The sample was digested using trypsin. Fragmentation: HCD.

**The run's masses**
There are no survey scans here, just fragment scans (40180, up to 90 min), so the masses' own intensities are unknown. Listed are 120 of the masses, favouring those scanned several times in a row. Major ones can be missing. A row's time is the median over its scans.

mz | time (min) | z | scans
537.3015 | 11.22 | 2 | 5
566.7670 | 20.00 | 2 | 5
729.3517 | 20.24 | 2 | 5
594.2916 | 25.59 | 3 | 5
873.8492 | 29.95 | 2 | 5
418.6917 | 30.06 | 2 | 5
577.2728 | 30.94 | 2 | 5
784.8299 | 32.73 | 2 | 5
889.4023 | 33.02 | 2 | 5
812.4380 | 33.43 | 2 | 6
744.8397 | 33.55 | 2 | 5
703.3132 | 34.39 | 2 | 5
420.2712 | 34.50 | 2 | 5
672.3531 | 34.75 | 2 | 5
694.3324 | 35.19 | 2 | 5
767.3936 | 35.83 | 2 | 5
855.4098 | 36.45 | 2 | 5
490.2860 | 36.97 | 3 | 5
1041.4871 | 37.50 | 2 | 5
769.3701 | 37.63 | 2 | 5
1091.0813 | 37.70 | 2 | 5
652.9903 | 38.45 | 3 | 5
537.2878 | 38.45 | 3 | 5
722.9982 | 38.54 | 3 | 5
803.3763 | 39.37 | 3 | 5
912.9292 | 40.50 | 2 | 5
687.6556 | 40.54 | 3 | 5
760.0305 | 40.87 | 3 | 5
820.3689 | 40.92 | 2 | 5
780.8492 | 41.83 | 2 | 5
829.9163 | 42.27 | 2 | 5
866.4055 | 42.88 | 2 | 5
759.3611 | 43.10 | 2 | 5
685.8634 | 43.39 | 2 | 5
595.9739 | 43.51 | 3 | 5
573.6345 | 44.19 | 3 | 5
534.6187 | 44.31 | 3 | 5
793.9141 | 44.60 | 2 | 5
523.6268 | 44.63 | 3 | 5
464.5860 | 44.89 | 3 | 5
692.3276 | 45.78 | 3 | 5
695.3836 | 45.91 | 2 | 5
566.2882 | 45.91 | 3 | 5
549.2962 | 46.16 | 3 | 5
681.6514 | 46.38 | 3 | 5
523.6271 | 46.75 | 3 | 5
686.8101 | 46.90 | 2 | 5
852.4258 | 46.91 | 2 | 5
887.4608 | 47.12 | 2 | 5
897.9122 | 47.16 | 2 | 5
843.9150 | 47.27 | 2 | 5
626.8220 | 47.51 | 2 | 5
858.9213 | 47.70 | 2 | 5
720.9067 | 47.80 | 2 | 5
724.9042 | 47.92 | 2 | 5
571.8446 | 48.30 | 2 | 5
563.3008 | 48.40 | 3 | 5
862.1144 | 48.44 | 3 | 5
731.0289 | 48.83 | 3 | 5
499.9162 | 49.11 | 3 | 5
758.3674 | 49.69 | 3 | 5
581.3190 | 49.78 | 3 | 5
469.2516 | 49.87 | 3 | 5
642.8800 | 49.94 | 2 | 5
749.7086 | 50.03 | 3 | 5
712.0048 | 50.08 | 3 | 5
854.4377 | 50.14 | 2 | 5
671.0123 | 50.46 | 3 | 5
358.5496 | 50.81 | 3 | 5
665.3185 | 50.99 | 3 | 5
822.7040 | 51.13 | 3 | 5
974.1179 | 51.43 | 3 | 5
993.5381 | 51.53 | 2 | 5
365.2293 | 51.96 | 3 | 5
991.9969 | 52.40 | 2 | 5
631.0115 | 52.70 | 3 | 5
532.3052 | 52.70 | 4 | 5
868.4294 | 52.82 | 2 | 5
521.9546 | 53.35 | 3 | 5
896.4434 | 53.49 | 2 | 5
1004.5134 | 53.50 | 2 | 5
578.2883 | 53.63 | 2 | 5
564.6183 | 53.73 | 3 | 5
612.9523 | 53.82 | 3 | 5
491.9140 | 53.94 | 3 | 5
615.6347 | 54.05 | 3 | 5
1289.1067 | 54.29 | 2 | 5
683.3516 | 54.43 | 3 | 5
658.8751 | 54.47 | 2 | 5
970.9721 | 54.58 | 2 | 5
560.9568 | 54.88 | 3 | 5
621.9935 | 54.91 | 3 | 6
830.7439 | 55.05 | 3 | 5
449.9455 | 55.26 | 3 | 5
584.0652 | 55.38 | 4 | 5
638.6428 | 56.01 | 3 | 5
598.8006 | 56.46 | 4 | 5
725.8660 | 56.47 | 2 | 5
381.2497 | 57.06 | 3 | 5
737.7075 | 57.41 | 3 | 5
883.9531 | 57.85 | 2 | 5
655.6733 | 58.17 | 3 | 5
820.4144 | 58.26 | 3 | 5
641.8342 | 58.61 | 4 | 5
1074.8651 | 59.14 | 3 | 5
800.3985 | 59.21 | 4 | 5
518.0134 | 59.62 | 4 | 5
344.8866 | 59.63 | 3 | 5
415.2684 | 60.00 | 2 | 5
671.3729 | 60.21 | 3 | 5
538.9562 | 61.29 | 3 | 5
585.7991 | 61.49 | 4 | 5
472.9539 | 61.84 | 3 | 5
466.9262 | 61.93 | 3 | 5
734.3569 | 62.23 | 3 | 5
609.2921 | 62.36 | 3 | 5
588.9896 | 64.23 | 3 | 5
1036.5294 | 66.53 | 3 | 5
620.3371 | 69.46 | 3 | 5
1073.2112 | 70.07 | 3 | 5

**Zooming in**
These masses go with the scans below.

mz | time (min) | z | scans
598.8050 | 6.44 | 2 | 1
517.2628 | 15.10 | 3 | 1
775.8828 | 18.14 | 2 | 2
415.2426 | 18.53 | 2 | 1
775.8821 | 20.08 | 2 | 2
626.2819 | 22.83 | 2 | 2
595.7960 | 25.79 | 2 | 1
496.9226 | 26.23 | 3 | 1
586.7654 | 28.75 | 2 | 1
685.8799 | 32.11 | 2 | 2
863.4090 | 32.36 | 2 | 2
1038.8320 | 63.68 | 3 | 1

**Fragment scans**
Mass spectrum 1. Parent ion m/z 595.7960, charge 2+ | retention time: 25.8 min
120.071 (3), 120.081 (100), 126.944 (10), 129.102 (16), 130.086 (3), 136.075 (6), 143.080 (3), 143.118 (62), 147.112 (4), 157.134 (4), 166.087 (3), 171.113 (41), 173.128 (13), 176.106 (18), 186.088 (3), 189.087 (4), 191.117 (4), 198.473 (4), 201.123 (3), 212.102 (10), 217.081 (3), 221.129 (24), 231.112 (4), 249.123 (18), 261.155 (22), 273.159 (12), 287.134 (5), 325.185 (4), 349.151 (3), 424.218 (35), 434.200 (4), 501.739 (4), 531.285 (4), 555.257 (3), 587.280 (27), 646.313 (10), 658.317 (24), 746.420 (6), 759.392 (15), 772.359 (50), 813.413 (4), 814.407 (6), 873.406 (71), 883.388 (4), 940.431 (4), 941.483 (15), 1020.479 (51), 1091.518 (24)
Marked peaks:
147.112 → y(1) +K
261.155 → y(3) +GG
424.218 → y(4) +Y
587.280 → y(5) +Y
658.317 → y(6) +A
772.359 → y(7) +N
873.406 → y(8) +T
1020.479 → y(9) +F
1091.518 → y(10) +A
171.113 → b(2) +VA
129.102 → y(1)-H2O
130.086 → y(1)-NH3
501.739 → y(9)-H2O++
143.118 → a(2)
186.088 → int(NA)
221.129 → int(FT-CO)
231.112 → int(FT-H2O)
249.123 → int(FT)
287.134 → int(TNA)
349.151 → int(NAY)
434.200 → int(AFTN)
120.081 → imm(F)
136.075 → imm(Y)
ID: VAFTNAYYGGK - secure

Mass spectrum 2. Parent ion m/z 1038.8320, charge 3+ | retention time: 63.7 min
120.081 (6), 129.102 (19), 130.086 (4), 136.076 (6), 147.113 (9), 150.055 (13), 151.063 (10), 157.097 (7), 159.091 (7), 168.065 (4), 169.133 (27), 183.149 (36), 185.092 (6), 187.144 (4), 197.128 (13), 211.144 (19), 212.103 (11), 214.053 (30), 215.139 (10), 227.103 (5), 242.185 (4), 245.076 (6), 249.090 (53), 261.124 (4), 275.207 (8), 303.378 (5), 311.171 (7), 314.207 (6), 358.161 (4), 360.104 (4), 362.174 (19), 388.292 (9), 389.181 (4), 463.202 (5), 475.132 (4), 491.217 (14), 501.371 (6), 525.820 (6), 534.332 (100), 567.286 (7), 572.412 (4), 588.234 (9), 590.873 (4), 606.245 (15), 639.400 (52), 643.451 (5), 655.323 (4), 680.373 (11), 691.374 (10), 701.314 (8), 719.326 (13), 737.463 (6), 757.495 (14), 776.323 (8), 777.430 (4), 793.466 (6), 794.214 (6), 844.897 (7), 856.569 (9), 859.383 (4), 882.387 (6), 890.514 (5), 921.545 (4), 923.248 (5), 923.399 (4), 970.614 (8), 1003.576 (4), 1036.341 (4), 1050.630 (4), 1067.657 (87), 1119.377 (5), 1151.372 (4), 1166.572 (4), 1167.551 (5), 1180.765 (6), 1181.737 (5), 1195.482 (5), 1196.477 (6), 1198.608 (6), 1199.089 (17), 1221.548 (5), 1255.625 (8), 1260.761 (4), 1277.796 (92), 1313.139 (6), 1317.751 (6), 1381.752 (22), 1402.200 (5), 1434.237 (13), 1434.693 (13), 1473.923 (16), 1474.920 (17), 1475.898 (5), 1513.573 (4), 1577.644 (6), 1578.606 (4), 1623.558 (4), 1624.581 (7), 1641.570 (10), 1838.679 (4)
Marked peaks:
147.113 → y(1) +K
275.207 → y(2) +K
388.292 → y(3) +L
501.371 → y(4) +I
572.412 → y(5) +A
643.451 → y(6) +A
757.495 → y(7) +N
856.569 → y(8) +V
970.614 → y(9) +N
1067.657 → y(10) +P
534.332 → y(10)++
590.873 → y(11)++ +L
1277.796 → y(12) +P
639.400 → y(12)++
1473.923 → y(14) +PV
737.463 → y(14)++
249.090 → b(2) +TM[Oxidation]
362.174 → b(3) +L
491.217 → b(4) +E
606.245 → b(5) +D
719.326 → b(6) +L
1641.570 → b(14)
129.102 → y(1)-H2O
130.086 → y(1)-NH3
1050.630 → y(10)-NH3
525.820 → y(10)-NH3++
1260.761 → y(12)-NH3
793.466 → y(15)-NH3++
185.092 → b(2)-CH4SO
588.234 → b(5)-H2O
701.314 → b(6)-H2O
859.383 → b(8)-CH4SO
1623.558 → b(14)-H2O
169.133 → int(PV-CO)
183.149 → int(PL-CO)
197.128 → int(PV)
211.144 → int(PL)
212.103 → int(PN)
227.103 → int(EP)
242.185 → int(LK)
245.076 → int(ED)
261.124 → int(M[Oxidation]L)
311.171 → int(PNV)
358.161 → int(LED)
360.104 → int(DED)
475.132 → int(DEDD)
567.286 → int(PNVNAA)
1474.920 → y(14) 13C
ID: TM[Oxidation]LEDLGM[Oxidation]DEDDDEPVPLPNVNAAILKK - secure

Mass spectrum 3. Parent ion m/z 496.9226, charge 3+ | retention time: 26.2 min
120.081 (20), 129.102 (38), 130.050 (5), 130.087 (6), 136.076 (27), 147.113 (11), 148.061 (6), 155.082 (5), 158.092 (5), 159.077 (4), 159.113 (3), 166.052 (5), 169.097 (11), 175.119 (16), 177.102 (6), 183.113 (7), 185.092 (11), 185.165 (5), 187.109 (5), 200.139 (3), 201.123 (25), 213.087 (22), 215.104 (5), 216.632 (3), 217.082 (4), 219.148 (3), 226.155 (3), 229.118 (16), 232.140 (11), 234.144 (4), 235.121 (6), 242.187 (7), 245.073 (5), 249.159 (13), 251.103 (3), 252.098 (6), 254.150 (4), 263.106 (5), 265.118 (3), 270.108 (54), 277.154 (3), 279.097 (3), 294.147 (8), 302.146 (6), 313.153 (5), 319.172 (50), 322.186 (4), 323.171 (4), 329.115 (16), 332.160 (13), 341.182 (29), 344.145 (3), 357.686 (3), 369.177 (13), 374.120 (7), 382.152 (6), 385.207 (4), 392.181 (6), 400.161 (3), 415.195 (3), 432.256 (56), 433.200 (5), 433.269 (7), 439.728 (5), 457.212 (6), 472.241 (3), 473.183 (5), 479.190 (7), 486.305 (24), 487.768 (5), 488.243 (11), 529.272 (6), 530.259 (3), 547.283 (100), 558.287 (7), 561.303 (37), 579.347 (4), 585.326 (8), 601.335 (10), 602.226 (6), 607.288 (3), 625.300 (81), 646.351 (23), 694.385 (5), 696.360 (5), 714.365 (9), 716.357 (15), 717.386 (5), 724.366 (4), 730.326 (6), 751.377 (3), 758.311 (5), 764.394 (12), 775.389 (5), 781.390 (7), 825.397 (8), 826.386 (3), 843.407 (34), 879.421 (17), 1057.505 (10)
Marked peaks:
175.119 → y(1) +R
232.140 → y(2) +G
319.172 → y(3) +S
432.256 → y(4) +L
216.632 → y(4)++
547.283 → y(5) +D
646.351 → y(6) +V
775.389 → y(7) +E
242.187 → b(2) +IK
585.326 → b(5) +VED
714.365 → b(6) +E
357.686 → b(6)++
843.407 → b(7) +E
1057.505 → b(9) +VD
158.092 → y(1)-NH3
302.146 → y(3)-NH3
529.272 → y(5)-H2O
530.259 → y(5)-NH3
696.360 → b(6)-H2O
825.397 → b(7)-H2O
826.386 → b(7)-NH3
344.145 → int(VED)
374.120 → int(EDE)
472.241 → int(KVED)
ID: IKVEDEEVDLSGR - secure

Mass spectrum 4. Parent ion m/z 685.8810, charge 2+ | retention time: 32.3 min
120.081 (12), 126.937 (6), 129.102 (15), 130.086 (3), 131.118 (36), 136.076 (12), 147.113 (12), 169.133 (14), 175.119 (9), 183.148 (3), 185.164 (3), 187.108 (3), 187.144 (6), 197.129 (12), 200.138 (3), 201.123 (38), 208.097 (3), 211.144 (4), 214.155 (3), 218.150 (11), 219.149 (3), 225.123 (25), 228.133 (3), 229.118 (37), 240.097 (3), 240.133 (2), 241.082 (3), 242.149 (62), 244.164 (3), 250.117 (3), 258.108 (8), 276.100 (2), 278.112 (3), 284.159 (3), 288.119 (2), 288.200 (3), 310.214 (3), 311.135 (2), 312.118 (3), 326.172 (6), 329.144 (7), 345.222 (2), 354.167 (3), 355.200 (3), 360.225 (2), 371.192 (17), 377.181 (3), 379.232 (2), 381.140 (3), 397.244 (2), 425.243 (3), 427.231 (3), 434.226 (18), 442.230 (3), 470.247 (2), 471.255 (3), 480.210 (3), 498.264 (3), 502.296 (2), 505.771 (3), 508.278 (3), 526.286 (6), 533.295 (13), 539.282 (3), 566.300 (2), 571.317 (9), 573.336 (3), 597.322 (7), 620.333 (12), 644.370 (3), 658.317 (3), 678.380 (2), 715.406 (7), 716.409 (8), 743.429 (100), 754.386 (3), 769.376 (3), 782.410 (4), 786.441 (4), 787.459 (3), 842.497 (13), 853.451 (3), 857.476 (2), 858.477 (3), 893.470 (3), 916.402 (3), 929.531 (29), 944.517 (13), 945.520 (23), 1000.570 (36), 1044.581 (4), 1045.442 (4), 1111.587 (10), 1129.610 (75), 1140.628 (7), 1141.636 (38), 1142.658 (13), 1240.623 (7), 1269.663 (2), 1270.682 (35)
Marked peaks:
147.113 → y(1) +K
218.150 → y(2) +A
434.226 → y(4) +SE
533.295 → y(5) +V
743.429 → y(7) +PI
842.497 → y(8) +V
929.531 → y(9) +S
1000.570 → y(10) +A
1129.610 → y(11) +E
242.149 → b(2) +LQ
371.192 → b(3) +E
442.230 → b(4) +A
129.102 → y(1)-H2O
130.086 → y(1)-NH3
200.138 → y(2)-H2O
201.123 → y(2)-NH3
620.333 → y(12)-H2O++
225.123 → b(2)-NH3
354.167 → b(3)-NH3
214.155 → a(2)
169.133 → int(VP-CO)
183.148 → int(PI-CO)
187.108 → int(SV)
197.129 → int(VP)
211.144 → int(PI)
240.097 → int(QE-H2O)
258.108 → int(QE)
284.159 → int(SVP)
288.119 → int(EAS)
310.214 → int(VPI)
311.135 → int(QEA-H2O)
329.144 → int(QEA)
355.200 → int(ASVP)
397.244 → int(SVPI)
526.286 → int(PIVSE)
597.322 → int(PIVSEA)
ID: LQEASVPIVSEAK - secure

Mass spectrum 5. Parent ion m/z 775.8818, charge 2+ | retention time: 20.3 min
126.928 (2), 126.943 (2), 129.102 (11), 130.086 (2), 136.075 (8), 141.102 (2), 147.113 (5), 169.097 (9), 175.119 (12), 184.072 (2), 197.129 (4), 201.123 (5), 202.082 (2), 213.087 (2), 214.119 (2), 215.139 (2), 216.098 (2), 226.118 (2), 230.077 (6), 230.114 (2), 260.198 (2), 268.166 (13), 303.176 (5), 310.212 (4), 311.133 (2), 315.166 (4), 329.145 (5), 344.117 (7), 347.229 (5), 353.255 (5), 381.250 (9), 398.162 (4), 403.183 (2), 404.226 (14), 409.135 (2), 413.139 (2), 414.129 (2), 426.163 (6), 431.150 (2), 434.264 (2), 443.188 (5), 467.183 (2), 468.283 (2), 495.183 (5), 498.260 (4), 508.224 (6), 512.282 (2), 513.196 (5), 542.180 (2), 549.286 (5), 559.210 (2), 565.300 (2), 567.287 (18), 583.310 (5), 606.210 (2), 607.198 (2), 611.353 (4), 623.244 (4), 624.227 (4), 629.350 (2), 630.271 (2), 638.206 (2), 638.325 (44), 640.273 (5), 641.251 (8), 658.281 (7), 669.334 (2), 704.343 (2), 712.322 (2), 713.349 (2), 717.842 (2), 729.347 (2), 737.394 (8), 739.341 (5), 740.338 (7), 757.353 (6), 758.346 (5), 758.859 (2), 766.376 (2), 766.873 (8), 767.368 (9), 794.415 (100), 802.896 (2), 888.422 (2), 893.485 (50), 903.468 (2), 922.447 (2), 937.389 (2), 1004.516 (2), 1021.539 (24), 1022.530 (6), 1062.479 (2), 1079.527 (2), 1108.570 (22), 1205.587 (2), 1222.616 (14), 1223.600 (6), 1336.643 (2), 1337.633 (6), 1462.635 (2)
Marked peaks:
175.119 → y(1) +R
303.176 → y(2) +Q
404.226 → y(3) +T
567.287 → y(4) +Y
638.325 → y(5) +A
737.394 → y(6) +V
794.415 → y(7) +G
893.485 → y(8) +V
1021.539 → y(9) +Q
1108.570 → y(10) +S
1222.616 → y(11) +N
1337.633 → y(12) +N[Deamidated]
669.334 → y(12)++
214.119 → b(2) +VN
329.145 → b(3) +N[Deamidated]
443.188 → b(4) +N
658.281 → b(6) +SQ
757.353 → b(7) +V
549.286 → y(4)-H2O
1004.516 → y(9)-NH3
1205.587 → y(11)-NH3
717.842 → y(13)-NH3++
311.133 → b(3)-H2O
426.163 → b(4)-NH3
513.196 → b(5)-NH3
640.273 → b(6)-H2O
641.251 → b(6)-NH3
739.341 → b(7)-H2O
729.347 → a(7)
766.873 → prec-H2O++
767.368 → prec-NH3++
184.072 → int(NS-H2O)
202.082 → int(NS)
216.098 → int(SQ)
230.077 → int(NN[Deamidated])
230.114 → int(TQ)
315.166 → int(SQV)
344.117 → int(NN[Deamidated]N)
431.150 → int(NN[Deamidated]NS)
136.075 → imm(Y)
ID: VNN[Deamidated]NSQVGVAYTQR - probable or VN[Deamidated]NNSQVGVAYTQR - outside chance
The peaks do not settle the modification site.

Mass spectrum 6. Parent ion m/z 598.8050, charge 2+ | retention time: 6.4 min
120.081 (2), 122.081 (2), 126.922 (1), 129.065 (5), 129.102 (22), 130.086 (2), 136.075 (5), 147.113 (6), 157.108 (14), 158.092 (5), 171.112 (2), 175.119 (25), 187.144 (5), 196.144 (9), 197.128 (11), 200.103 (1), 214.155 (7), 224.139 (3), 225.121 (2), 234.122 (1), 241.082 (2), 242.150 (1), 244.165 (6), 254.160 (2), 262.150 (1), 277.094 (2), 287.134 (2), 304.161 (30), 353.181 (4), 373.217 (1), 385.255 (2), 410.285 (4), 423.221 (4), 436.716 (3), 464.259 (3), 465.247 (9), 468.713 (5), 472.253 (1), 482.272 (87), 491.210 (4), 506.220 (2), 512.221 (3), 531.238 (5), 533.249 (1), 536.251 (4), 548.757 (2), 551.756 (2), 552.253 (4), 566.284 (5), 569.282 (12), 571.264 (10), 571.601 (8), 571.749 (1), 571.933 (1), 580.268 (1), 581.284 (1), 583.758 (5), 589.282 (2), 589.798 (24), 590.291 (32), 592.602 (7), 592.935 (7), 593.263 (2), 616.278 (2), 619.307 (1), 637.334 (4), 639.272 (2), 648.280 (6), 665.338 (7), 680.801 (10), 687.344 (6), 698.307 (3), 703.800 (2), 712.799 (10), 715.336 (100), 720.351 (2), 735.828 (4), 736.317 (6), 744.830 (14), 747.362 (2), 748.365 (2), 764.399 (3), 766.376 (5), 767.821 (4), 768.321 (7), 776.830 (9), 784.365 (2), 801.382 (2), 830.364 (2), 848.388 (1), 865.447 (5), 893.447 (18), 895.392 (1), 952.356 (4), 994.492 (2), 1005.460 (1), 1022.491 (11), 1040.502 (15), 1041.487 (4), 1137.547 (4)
Marked peaks:
175.119 → y(1) +R
304.161 → y(2) +E
715.336 → y(6)
830.364 → y(7) +D
1040.502 → y(9) +PL
254.160 → b(2) +RP
482.272 → b(4) +LD
764.399 → b(7) +PAN
893.447 → b(8) +E
1022.491 → b(9) +E
157.108 → y(1)-H2O
158.092 → y(1)-NH3
287.134 → y(2)-NH3
698.307 → y(6)-NH3
464.259 → b(4)-H2O
465.247 → b(4)-NH3
1005.460 → b(9)-NH3
865.447 → a(8)
994.492 → a(9)
589.798 → prec-H2O++
590.291 → prec-NH3++
423.221 → int(PLDP)
ID: RPLDPANEER - secure

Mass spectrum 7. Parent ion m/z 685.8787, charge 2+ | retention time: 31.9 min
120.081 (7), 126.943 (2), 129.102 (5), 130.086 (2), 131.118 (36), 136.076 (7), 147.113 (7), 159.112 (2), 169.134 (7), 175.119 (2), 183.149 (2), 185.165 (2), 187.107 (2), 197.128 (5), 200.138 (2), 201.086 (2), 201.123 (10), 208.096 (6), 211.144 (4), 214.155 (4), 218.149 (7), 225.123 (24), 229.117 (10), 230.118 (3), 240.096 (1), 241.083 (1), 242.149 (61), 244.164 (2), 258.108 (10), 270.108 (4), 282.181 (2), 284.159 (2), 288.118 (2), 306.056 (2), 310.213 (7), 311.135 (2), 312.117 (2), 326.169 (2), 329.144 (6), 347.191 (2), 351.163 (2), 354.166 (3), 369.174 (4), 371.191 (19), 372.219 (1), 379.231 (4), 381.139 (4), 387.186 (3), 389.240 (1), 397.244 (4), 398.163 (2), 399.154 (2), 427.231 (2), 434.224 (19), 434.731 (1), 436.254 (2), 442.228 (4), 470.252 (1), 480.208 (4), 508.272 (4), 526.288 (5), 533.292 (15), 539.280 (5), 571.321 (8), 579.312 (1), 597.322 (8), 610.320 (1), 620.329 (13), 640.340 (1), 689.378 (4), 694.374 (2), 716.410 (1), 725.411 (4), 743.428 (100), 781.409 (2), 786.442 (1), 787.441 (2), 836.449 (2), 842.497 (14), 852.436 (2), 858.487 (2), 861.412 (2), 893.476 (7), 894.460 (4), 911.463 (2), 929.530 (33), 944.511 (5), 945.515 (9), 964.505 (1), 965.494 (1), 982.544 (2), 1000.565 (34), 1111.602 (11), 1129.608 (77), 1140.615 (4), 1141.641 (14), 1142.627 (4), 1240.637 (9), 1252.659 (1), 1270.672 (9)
The same precursor as scan 4 and at about the same time. The peaks in common include scan 4's y(2), y(4), y(5), y(7), y(8), y(9), y(10) and y(11).
Marked peaks:
147.113 → y(1) +K
218.149 → y(2) +A
347.191 → y(3) +E
434.224 → y(4) +S
533.292 → y(5) +V
743.428 → y(7) +PI
372.219 → y(7)++
842.497 → y(8) +V
929.530 → y(9) +S
1000.565 → y(10) +A
1129.608 → y(11) +E
242.149 → b(2) +LQ
371.191 → b(3) +E
442.228 → b(4) +A
129.102 → y(1)-H2O
130.086 → y(1)-NH3
200.138 → y(2)-H2O
201.123 → y(2)-NH3
725.411 → y(7)-H2O
1111.602 → y(11)-H2O
1240.637 → y(12)-NH3
620.329 → y(12)-H2O++
225.123 → b(2)-NH3
354.166 → b(3)-NH3
610.320 → b(6)-H2O
214.155 → a(2)
159.112 → int(SV-CO)
169.134 → int(VP-CO)
183.149 → int(PI-CO)
187.107 → int(SV)
197.128 → int(VP)
201.086 → int(EA)
211.144 → int(PI)
240.096 → int(QE-H2O)
258.108 → int(QE)
270.108 → int(EAS-H2O)
284.159 → int(SVP)
288.118 → int(EAS)
310.213 → int(VPI)
311.135 → int(QEA-H2O)
329.144 → int(QEA)
387.186 → int(EASV)
397.244 → int(SVPI)
526.288 → int(PIVSE)
597.322 → int(PIVSEA)
ID: LQEASVPIVSEAK - secure

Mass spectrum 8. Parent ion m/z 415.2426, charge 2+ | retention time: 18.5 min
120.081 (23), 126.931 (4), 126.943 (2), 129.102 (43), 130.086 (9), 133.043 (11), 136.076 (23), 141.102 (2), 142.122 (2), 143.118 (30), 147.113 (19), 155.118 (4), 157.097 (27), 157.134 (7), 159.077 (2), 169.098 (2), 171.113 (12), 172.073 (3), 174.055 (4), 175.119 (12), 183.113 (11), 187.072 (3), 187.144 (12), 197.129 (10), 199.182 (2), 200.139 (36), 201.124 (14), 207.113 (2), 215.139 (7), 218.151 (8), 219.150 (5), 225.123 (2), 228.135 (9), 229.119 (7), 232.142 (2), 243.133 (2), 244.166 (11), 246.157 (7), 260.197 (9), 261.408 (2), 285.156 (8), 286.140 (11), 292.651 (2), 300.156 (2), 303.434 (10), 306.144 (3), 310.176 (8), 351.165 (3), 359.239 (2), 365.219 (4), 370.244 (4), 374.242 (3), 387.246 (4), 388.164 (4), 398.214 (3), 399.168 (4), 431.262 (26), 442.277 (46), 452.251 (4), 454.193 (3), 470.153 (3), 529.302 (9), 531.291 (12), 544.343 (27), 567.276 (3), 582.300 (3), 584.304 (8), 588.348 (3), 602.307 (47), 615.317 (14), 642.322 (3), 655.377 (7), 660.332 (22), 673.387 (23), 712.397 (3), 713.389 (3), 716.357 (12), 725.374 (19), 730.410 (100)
Marked peaks:
147.113 → y(1) +K
260.197 → y(2) +L
374.242 → y(3) +N
431.262 → y(4) +G
544.343 → y(5) +L
673.387 → y(6) +E
730.410 → y(7) +G
157.097 → b(2) +VG
286.140 → b(3) +E
130.086 → y(1)-NH3
655.377 → y(6)-H2O
712.397 → y(7)-H2O
713.389 → y(7)-NH3
129.102 → a(2)
285.156 → int(LGN)
300.156 → int(GEL)
ID: VGELGNLK - secure

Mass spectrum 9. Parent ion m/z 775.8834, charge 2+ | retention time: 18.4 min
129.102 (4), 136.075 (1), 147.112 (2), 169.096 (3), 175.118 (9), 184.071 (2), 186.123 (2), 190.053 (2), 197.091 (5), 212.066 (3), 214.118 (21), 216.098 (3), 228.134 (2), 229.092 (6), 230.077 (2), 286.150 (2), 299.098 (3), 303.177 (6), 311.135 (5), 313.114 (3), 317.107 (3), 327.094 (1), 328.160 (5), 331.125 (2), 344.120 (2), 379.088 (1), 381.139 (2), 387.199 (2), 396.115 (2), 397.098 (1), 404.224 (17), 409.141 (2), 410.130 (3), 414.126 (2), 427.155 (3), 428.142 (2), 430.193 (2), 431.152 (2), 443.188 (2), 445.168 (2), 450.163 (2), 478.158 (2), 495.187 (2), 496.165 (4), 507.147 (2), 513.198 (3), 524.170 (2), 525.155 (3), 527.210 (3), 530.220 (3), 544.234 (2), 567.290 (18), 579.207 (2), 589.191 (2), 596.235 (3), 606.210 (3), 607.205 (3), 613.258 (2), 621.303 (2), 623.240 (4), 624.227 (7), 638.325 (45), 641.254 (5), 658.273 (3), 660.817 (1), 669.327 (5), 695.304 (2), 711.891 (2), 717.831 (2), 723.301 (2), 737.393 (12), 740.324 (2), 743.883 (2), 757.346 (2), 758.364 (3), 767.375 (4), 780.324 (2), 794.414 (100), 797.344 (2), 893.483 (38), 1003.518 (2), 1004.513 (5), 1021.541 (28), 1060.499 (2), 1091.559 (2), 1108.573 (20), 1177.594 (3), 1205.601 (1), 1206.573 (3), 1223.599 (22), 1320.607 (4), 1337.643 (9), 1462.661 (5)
The same precursor as scan 5, but 2 min earlier. A modification may sit on another residue here, which would move the fragments between the two sites. The peaks in common include scan 5's y(5), y(6), y(7), y(8), y(9), y(10), y(12) and y(12)++.
Marked peaks:
175.118 → y(1) +R
303.177 → y(2) +Q
404.224 → y(3) +T
567.290 → y(4) +Y
638.325 → y(5) +A
737.393 → y(6) +V
794.414 → y(7) +G
893.483 → y(8) +V
1021.541 → y(9) +Q
1108.573 → y(10) +S
1223.599 → y(11) +N[Deamidated]
1337.643 → y(12) +N
669.327 → y(12)++
214.118 → b(2) +VN
328.160 → b(3) +N
443.188 → b(4) +N[Deamidated]
530.220 → b(5) +S
658.273 → b(6) +Q
757.346 → b(7) +V
286.150 → y(2)-NH3
387.199 → y(3)-NH3
621.303 → y(5)-NH3
1004.513 → y(9)-NH3
1206.573 → y(11)-NH3
1320.607 → y(12)-NH3
660.817 → y(12)-NH3++
717.831 → y(13)-NH3++
197.091 → b(2)-NH3
311.135 → b(3)-NH3
513.198 → b(5)-NH3
641.254 → b(6)-NH3
740.324 → b(7)-NH3
797.344 → b(8)-NH3
186.123 → a(2)
216.098 → int(SQ)
228.134 → int(QV)
229.092 → int(NN)
230.077 → int(NN[Deamidated])
299.098 → int(NN[Deamidated]S-H2O)
313.114 → int(N[Deamidated]SQ-H2O)
317.107 → int(NN[Deamidated]S)
331.125 → int(N[Deamidated]SQ)
344.120 → int(NNN[Deamidated])
430.193 → int(N[Deamidated]SQV)
431.152 → int(NNN[Deamidated]S)
445.168 → int(NN[Deamidated]SQ)
136.075 → imm(Y)
ID: VNNN[Deamidated]SQVGVAYTQR - secure

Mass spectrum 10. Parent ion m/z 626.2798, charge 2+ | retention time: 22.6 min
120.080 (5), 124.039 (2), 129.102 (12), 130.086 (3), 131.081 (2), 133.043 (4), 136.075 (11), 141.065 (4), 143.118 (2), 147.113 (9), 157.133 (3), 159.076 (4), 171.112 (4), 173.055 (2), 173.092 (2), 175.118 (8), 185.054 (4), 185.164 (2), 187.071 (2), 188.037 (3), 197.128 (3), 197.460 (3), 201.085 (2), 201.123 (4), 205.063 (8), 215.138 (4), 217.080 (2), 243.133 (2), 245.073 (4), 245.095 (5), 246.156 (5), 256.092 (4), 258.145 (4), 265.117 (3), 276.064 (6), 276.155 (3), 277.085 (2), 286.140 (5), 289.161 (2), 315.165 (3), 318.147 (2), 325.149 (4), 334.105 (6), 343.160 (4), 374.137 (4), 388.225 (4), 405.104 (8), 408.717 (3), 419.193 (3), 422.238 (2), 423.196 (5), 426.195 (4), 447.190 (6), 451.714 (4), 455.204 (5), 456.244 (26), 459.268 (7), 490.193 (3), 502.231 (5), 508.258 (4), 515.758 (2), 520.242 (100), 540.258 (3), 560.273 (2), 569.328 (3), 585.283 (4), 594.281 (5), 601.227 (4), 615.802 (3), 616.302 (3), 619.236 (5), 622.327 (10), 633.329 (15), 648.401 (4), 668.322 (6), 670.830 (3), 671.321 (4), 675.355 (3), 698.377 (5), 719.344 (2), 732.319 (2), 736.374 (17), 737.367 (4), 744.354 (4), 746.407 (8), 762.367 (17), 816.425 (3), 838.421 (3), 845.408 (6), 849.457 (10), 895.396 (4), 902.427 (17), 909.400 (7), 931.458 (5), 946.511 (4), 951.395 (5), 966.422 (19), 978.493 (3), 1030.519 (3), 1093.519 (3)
Marked peaks:
147.113 → y(1) +K
276.155 → y(2) +E
520.242 → y(4) +PM[Oxidation]
633.329 → y(5) +I
762.367 → y(6) +E
909.400 → y(7) +M[Oxidation]
455.204 → y(7)++
966.422 → y(8) +G
540.258 → y(9)++ +L
173.055 → b(2) +GD
286.140 → b(3) +L
343.160 → b(4) +G
490.193 → b(5) +M[Oxidation]
619.236 → b(6) +E
732.319 → b(7) +I
129.102 → y(1)-H2O
130.086 → y(1)-NH3
456.244 → y(4)-CH4SO
502.231 → y(4)-H2O
569.328 → y(5)-CH4SO
616.302 → y(5)-NH3
744.354 → y(6)-H2O
845.408 → y(7)-CH4SO
902.427 → y(8)-CH4SO
508.258 → y(9)-CH4SO++
325.149 → b(4)-H2O
426.195 → b(5)-CH4SO
601.227 → b(6)-H2O
668.322 → b(7)-CH4SO
258.145 → a(3)
315.165 → a(4)
594.281 → prec-CH4SO++
318.147 → int(LGM[Oxidation])
334.105 → int(GM[Oxidation]E)
374.137 → int(PM[Oxidation]E)
447.190 → int(LGM[Oxidation]E)
ID: GDLGM[Oxidation]EIPM[Oxidation]EK - probable

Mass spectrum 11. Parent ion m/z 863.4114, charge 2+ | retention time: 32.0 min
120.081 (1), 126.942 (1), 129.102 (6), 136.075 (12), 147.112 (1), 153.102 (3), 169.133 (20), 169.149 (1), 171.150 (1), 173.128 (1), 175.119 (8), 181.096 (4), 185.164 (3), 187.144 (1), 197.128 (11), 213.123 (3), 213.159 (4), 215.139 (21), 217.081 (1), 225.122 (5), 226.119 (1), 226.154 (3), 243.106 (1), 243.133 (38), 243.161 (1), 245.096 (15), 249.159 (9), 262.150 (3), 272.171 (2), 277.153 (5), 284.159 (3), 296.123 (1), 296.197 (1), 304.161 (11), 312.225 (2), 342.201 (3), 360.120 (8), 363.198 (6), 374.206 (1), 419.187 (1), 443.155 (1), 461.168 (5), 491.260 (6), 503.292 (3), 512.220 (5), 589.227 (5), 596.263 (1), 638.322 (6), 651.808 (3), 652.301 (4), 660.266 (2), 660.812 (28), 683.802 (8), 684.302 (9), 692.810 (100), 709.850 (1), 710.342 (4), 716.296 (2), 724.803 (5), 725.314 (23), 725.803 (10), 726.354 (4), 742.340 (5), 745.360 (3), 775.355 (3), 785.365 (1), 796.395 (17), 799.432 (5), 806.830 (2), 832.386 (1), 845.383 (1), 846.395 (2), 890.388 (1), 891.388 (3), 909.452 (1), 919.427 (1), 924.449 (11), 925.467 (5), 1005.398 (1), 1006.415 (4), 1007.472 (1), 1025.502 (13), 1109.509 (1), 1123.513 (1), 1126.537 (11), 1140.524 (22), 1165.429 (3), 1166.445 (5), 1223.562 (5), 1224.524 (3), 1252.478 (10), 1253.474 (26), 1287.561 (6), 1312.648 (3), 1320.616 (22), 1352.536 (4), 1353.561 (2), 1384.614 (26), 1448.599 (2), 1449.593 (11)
Marked peaks:
175.119 → y(1) +R
262.150 → y(2) +S
363.198 → y(3) +T
491.260 → y(4) +Q
638.322 → y(5) +F
796.395 → y(7) +AS
924.449 → y(8) +Q
1025.502 → y(9) +T
1140.524 → y(10) +D
1287.561 → y(11) +M[Oxidation]
1384.614 → y(12) +P
692.810 → y(12)++
742.340 → y(13)++ +V
243.133 → b(2) +EL
342.201 → b(3) +V
1223.562 → y(11)-CH4SO
1320.616 → y(12)-CH4SO
660.812 → y(12)-CH4SO++
683.802 → y(12)-H2O++
684.302 → y(12)-NH3++
710.342 → y(13)-CH4SO++
225.122 → b(2)-H2O
215.139 → a(2)
169.133 → int(VP-CO)
185.164 → int(LV-CO)
197.128 → int(VP)
213.159 → int(LV)
217.081 → int(DT)
245.096 → int(PM[Oxidation])
360.120 → int(PM[Oxidation]D)
461.168 → int(PM[Oxidation]DT)
589.227 → int(PM[Oxidation]DTQ)
660.266 → int(PM[Oxidation]DTQA)
120.081 → imm(F)
ID: ELVPM[Oxidation]DTQASFQTSR - secure

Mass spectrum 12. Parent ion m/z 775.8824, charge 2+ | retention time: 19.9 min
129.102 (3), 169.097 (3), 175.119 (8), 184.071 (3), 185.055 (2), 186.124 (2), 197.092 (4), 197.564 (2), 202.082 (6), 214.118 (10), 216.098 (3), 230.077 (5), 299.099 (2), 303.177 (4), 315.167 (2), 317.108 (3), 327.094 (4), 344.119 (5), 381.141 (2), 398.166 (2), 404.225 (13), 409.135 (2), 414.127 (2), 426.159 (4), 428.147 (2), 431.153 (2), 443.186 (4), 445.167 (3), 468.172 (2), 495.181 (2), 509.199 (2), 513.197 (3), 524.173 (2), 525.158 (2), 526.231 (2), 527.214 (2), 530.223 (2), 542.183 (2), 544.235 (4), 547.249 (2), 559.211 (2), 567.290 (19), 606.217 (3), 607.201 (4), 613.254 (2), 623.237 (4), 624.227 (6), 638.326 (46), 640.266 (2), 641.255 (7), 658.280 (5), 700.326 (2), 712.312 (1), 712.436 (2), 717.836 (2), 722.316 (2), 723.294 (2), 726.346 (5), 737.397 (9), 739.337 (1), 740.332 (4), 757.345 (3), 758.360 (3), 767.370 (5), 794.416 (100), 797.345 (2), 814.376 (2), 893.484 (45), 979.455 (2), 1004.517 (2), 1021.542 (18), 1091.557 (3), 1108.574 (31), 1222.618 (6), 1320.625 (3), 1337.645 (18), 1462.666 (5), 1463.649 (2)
The same precursor as scan 5 and at about the same time. Shared peaks include scan 5's y(5), y(6), y(7), y(8), y(9), y(10), y(11) and y(12).
Marked peaks:
175.119 → y(1) +R
303.177 → y(2) +Q
404.225 → y(3) +T
567.290 → y(4) +Y
638.326 → y(5) +A
737.397 → y(6) +V
794.416 → y(7) +G
893.484 → y(8) +V
1021.542 → y(9) +Q
1108.574 → y(10) +S
1222.618 → y(11) +N
1337.645 → y(12) +N[Deamidated]
726.346 → y(13)++ +N
214.118 → b(2) +VN
443.186 → b(4) +N[Deamidated]N
530.223 → b(5) +S
658.280 → b(6) +Q
757.345 → b(7) +V
814.376 → b(8) +G
1004.517 → y(9)-NH3
1091.557 → y(10)-NH3
1320.625 → y(12)-NH3
717.836 → y(13)-NH3++
197.092 → b(2)-NH3
426.159 → b(4)-NH3
513.197 → b(5)-NH3
640.266 → b(6)-H2O
641.255 → b(6)-NH3
739.337 → b(7)-H2O
797.345 → b(8)-NH3
186.124 → a(2)
767.370 → prec-NH3++
184.071 → int(NS-H2O)
202.082 → int(NS)
216.098 → int(SQ)
230.077 → int(NN[Deamidated])
299.099 → int(N[Deamidated]NS-H2O)
315.167 → int(SQV)
317.108 → int(N[Deamidated]NS)
344.119 → int(NN[Deamidated]N)
431.153 → int(NN[Deamidated]NS)
445.167 → int(N[Deamidated]NSQ)
ID: VNN[Deamidated]NSQVGVAYTQR - secure

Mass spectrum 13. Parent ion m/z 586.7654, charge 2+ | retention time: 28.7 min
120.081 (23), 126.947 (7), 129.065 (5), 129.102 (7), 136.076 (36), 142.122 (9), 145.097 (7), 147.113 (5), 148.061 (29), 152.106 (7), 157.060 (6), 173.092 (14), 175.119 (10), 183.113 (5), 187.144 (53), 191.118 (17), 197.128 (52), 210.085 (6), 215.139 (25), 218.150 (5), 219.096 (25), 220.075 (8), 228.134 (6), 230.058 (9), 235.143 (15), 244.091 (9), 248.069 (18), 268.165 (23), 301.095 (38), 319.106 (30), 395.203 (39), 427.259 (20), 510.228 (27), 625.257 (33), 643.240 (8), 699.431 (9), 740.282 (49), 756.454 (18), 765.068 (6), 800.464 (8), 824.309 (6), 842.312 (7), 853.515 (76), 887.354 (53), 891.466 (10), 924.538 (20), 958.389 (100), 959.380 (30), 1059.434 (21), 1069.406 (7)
Marked peaks:
175.119 → y(1) +R
395.203 → y(3) +YG
510.228 → y(4) +D
625.257 → y(5) +D
740.282 → y(6) +D
887.354 → y(7) +F
958.389 → y(8) +A
1059.434 → y(9) +T
215.139 → b(2) +LT
197.128 → b(2)-H2O
268.165 → b(3)-H2O
187.144 → a(2)
145.097 → int(TA-CO)
173.092 → int(TA)
120.081 → imm(F)
136.076 → imm(Y)
ID: LTAFDDDYGR - secure

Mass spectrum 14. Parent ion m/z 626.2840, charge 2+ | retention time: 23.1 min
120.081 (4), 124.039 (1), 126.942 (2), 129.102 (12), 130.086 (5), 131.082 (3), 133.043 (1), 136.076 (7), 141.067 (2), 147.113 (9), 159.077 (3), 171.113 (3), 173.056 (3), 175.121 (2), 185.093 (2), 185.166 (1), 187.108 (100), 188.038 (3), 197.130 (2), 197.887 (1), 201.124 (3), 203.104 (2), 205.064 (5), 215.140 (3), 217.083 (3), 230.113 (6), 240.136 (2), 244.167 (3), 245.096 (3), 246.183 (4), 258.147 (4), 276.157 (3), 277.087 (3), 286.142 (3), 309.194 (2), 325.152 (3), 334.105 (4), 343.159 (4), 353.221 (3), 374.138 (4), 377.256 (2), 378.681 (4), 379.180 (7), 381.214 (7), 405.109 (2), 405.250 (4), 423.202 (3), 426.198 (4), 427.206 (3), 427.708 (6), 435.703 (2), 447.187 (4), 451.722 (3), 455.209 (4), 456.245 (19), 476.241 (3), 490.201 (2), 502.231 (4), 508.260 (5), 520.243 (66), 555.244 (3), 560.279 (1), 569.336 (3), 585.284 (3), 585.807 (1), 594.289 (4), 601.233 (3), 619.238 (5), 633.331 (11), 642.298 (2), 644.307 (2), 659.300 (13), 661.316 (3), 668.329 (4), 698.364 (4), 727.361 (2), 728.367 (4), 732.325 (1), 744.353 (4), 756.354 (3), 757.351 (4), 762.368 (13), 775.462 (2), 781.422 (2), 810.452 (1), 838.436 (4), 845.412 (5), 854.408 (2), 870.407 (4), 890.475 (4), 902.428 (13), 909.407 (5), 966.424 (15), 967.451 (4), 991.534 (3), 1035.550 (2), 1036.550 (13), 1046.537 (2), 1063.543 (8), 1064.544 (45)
Same precursor as scan 10 and at about the same time. Shared peaks include that scan's y(1), y(2), y(4), y(5), y(6), y(7), y(7)++ and y(8).
Marked peaks:
147.113 → y(1) +K
276.157 → y(2) +E
520.243 → y(4) +PM[Oxidation]
633.331 → y(5) +I
762.368 → y(6) +E
909.407 → y(7) +M[Oxidation]
455.209 → y(7)++
966.424 → y(8) +G
173.056 → b(2) +GD
286.142 → b(3) +L
343.159 → b(4) +G
490.201 → b(5) +M[Oxidation]
619.238 → b(6) +E
732.325 → b(7) +I
129.102 → y(1)-H2O
130.086 → y(1)-NH3
456.245 → y(4)-CH4SO
502.231 → y(4)-H2O
744.353 → y(6)-H2O
845.412 → y(7)-CH4SO
902.428 → y(8)-CH4SO
325.152 → b(4)-H2O
426.198 → b(5)-CH4SO
555.244 → b(6)-CH4SO
601.233 → b(6)-H2O
668.329 → b(7)-CH4SO
258.147 → a(3)
594.289 → prec-CH4SO++
334.105 → int(GM[Oxidation]E)
374.138 → int(PM[Oxidation]E)
ID: GDLGM[Oxidation]EIPM[Oxidation]EK - secure

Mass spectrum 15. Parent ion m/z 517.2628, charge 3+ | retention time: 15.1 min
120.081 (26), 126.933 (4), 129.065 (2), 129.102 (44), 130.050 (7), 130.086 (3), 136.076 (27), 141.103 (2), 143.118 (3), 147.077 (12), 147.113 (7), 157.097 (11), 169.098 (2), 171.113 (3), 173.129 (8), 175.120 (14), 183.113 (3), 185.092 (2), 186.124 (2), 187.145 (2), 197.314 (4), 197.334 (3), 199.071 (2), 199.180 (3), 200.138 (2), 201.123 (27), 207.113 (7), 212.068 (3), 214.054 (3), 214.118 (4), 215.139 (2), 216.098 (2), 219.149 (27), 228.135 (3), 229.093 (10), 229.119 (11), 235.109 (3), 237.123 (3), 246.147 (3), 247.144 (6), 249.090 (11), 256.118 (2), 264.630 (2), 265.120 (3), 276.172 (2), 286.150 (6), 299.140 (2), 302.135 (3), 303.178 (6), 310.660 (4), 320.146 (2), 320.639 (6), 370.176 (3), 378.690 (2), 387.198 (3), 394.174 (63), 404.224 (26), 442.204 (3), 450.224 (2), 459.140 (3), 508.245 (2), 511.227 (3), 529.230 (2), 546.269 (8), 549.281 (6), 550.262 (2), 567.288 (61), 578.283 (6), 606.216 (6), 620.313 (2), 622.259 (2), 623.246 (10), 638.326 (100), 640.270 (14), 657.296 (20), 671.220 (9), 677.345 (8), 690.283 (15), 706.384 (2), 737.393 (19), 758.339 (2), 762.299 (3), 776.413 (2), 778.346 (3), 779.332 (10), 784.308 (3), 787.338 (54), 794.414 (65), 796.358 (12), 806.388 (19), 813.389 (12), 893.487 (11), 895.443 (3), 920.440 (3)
Relative to scan 5, this peptide measures about 0.98 Da lighter. Recurring here: scan 5's y(1), y(2), y(3), y(4), y(5), y(6), y(7) and y(8). Shifted by that mass: scan 5's b(4) to 442.204, b(6) to 657.296.
Marked peaks:
175.120 → y(1) +R
303.178 → y(2) +Q
404.224 → y(3) +T
567.288 → y(4) +Y
638.326 → y(5) +A
737.393 → y(6) +V
794.414 → y(7) +G
893.487 → y(8) +V
214.118 → b(2) +VN
442.204 → b(4) +NN
657.296 → b(6) +SQ
813.389 → b(8) +VG
286.150 → y(2)-NH3
387.198 → y(3)-NH3
549.281 → y(4)-H2O
550.262 → y(4)-NH3
620.313 → y(5)-H2O
310.660 → y(5)-H2O++
511.227 → b(5)-H2O
640.270 → b(6)-NH3
796.358 → b(8)-NH3
186.124 → a(2)
129.102 → int(VG-CO)
143.118 → int(VA-CO)
157.097 → int(VG)
171.113 → int(VA)
200.138 → int(QV-CO)
207.113 → int(AY-CO)
216.098 → int(SQ)
228.135 → int(QV)
229.093 → int(NN)
235.109 → int(AY)
237.123 → int(YT-CO)
265.120 → int(YT)
136.076 → imm(Y)
ID: VNNNSQVGVAYTQR - secure

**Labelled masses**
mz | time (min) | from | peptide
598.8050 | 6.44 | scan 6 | RPLDPANEER
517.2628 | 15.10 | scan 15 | VNNNSQVGVAYTQR
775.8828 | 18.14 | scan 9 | VNNN[Deamidated]SQVGVAYTQR
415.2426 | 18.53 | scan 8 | VGELGNLK
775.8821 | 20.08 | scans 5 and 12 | VNN[Deamidated]NSQVGVAYTQR
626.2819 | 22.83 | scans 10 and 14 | GDLGM[Oxidation]EIPM[Oxidation]EK
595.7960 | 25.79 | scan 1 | VAFTNAYYGGK
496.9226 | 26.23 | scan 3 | IKVEDEEVDLSGR
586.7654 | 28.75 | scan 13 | LTAFDDDYGR
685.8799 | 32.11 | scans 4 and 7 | LQEASVPIVSEAK
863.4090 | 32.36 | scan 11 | ELVPM[Oxidation]DTQASFQTSR
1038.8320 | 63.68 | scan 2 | TM[Oxidation]LEDLGM[Oxidation]DEDDDEPVPLPNVNAAILKK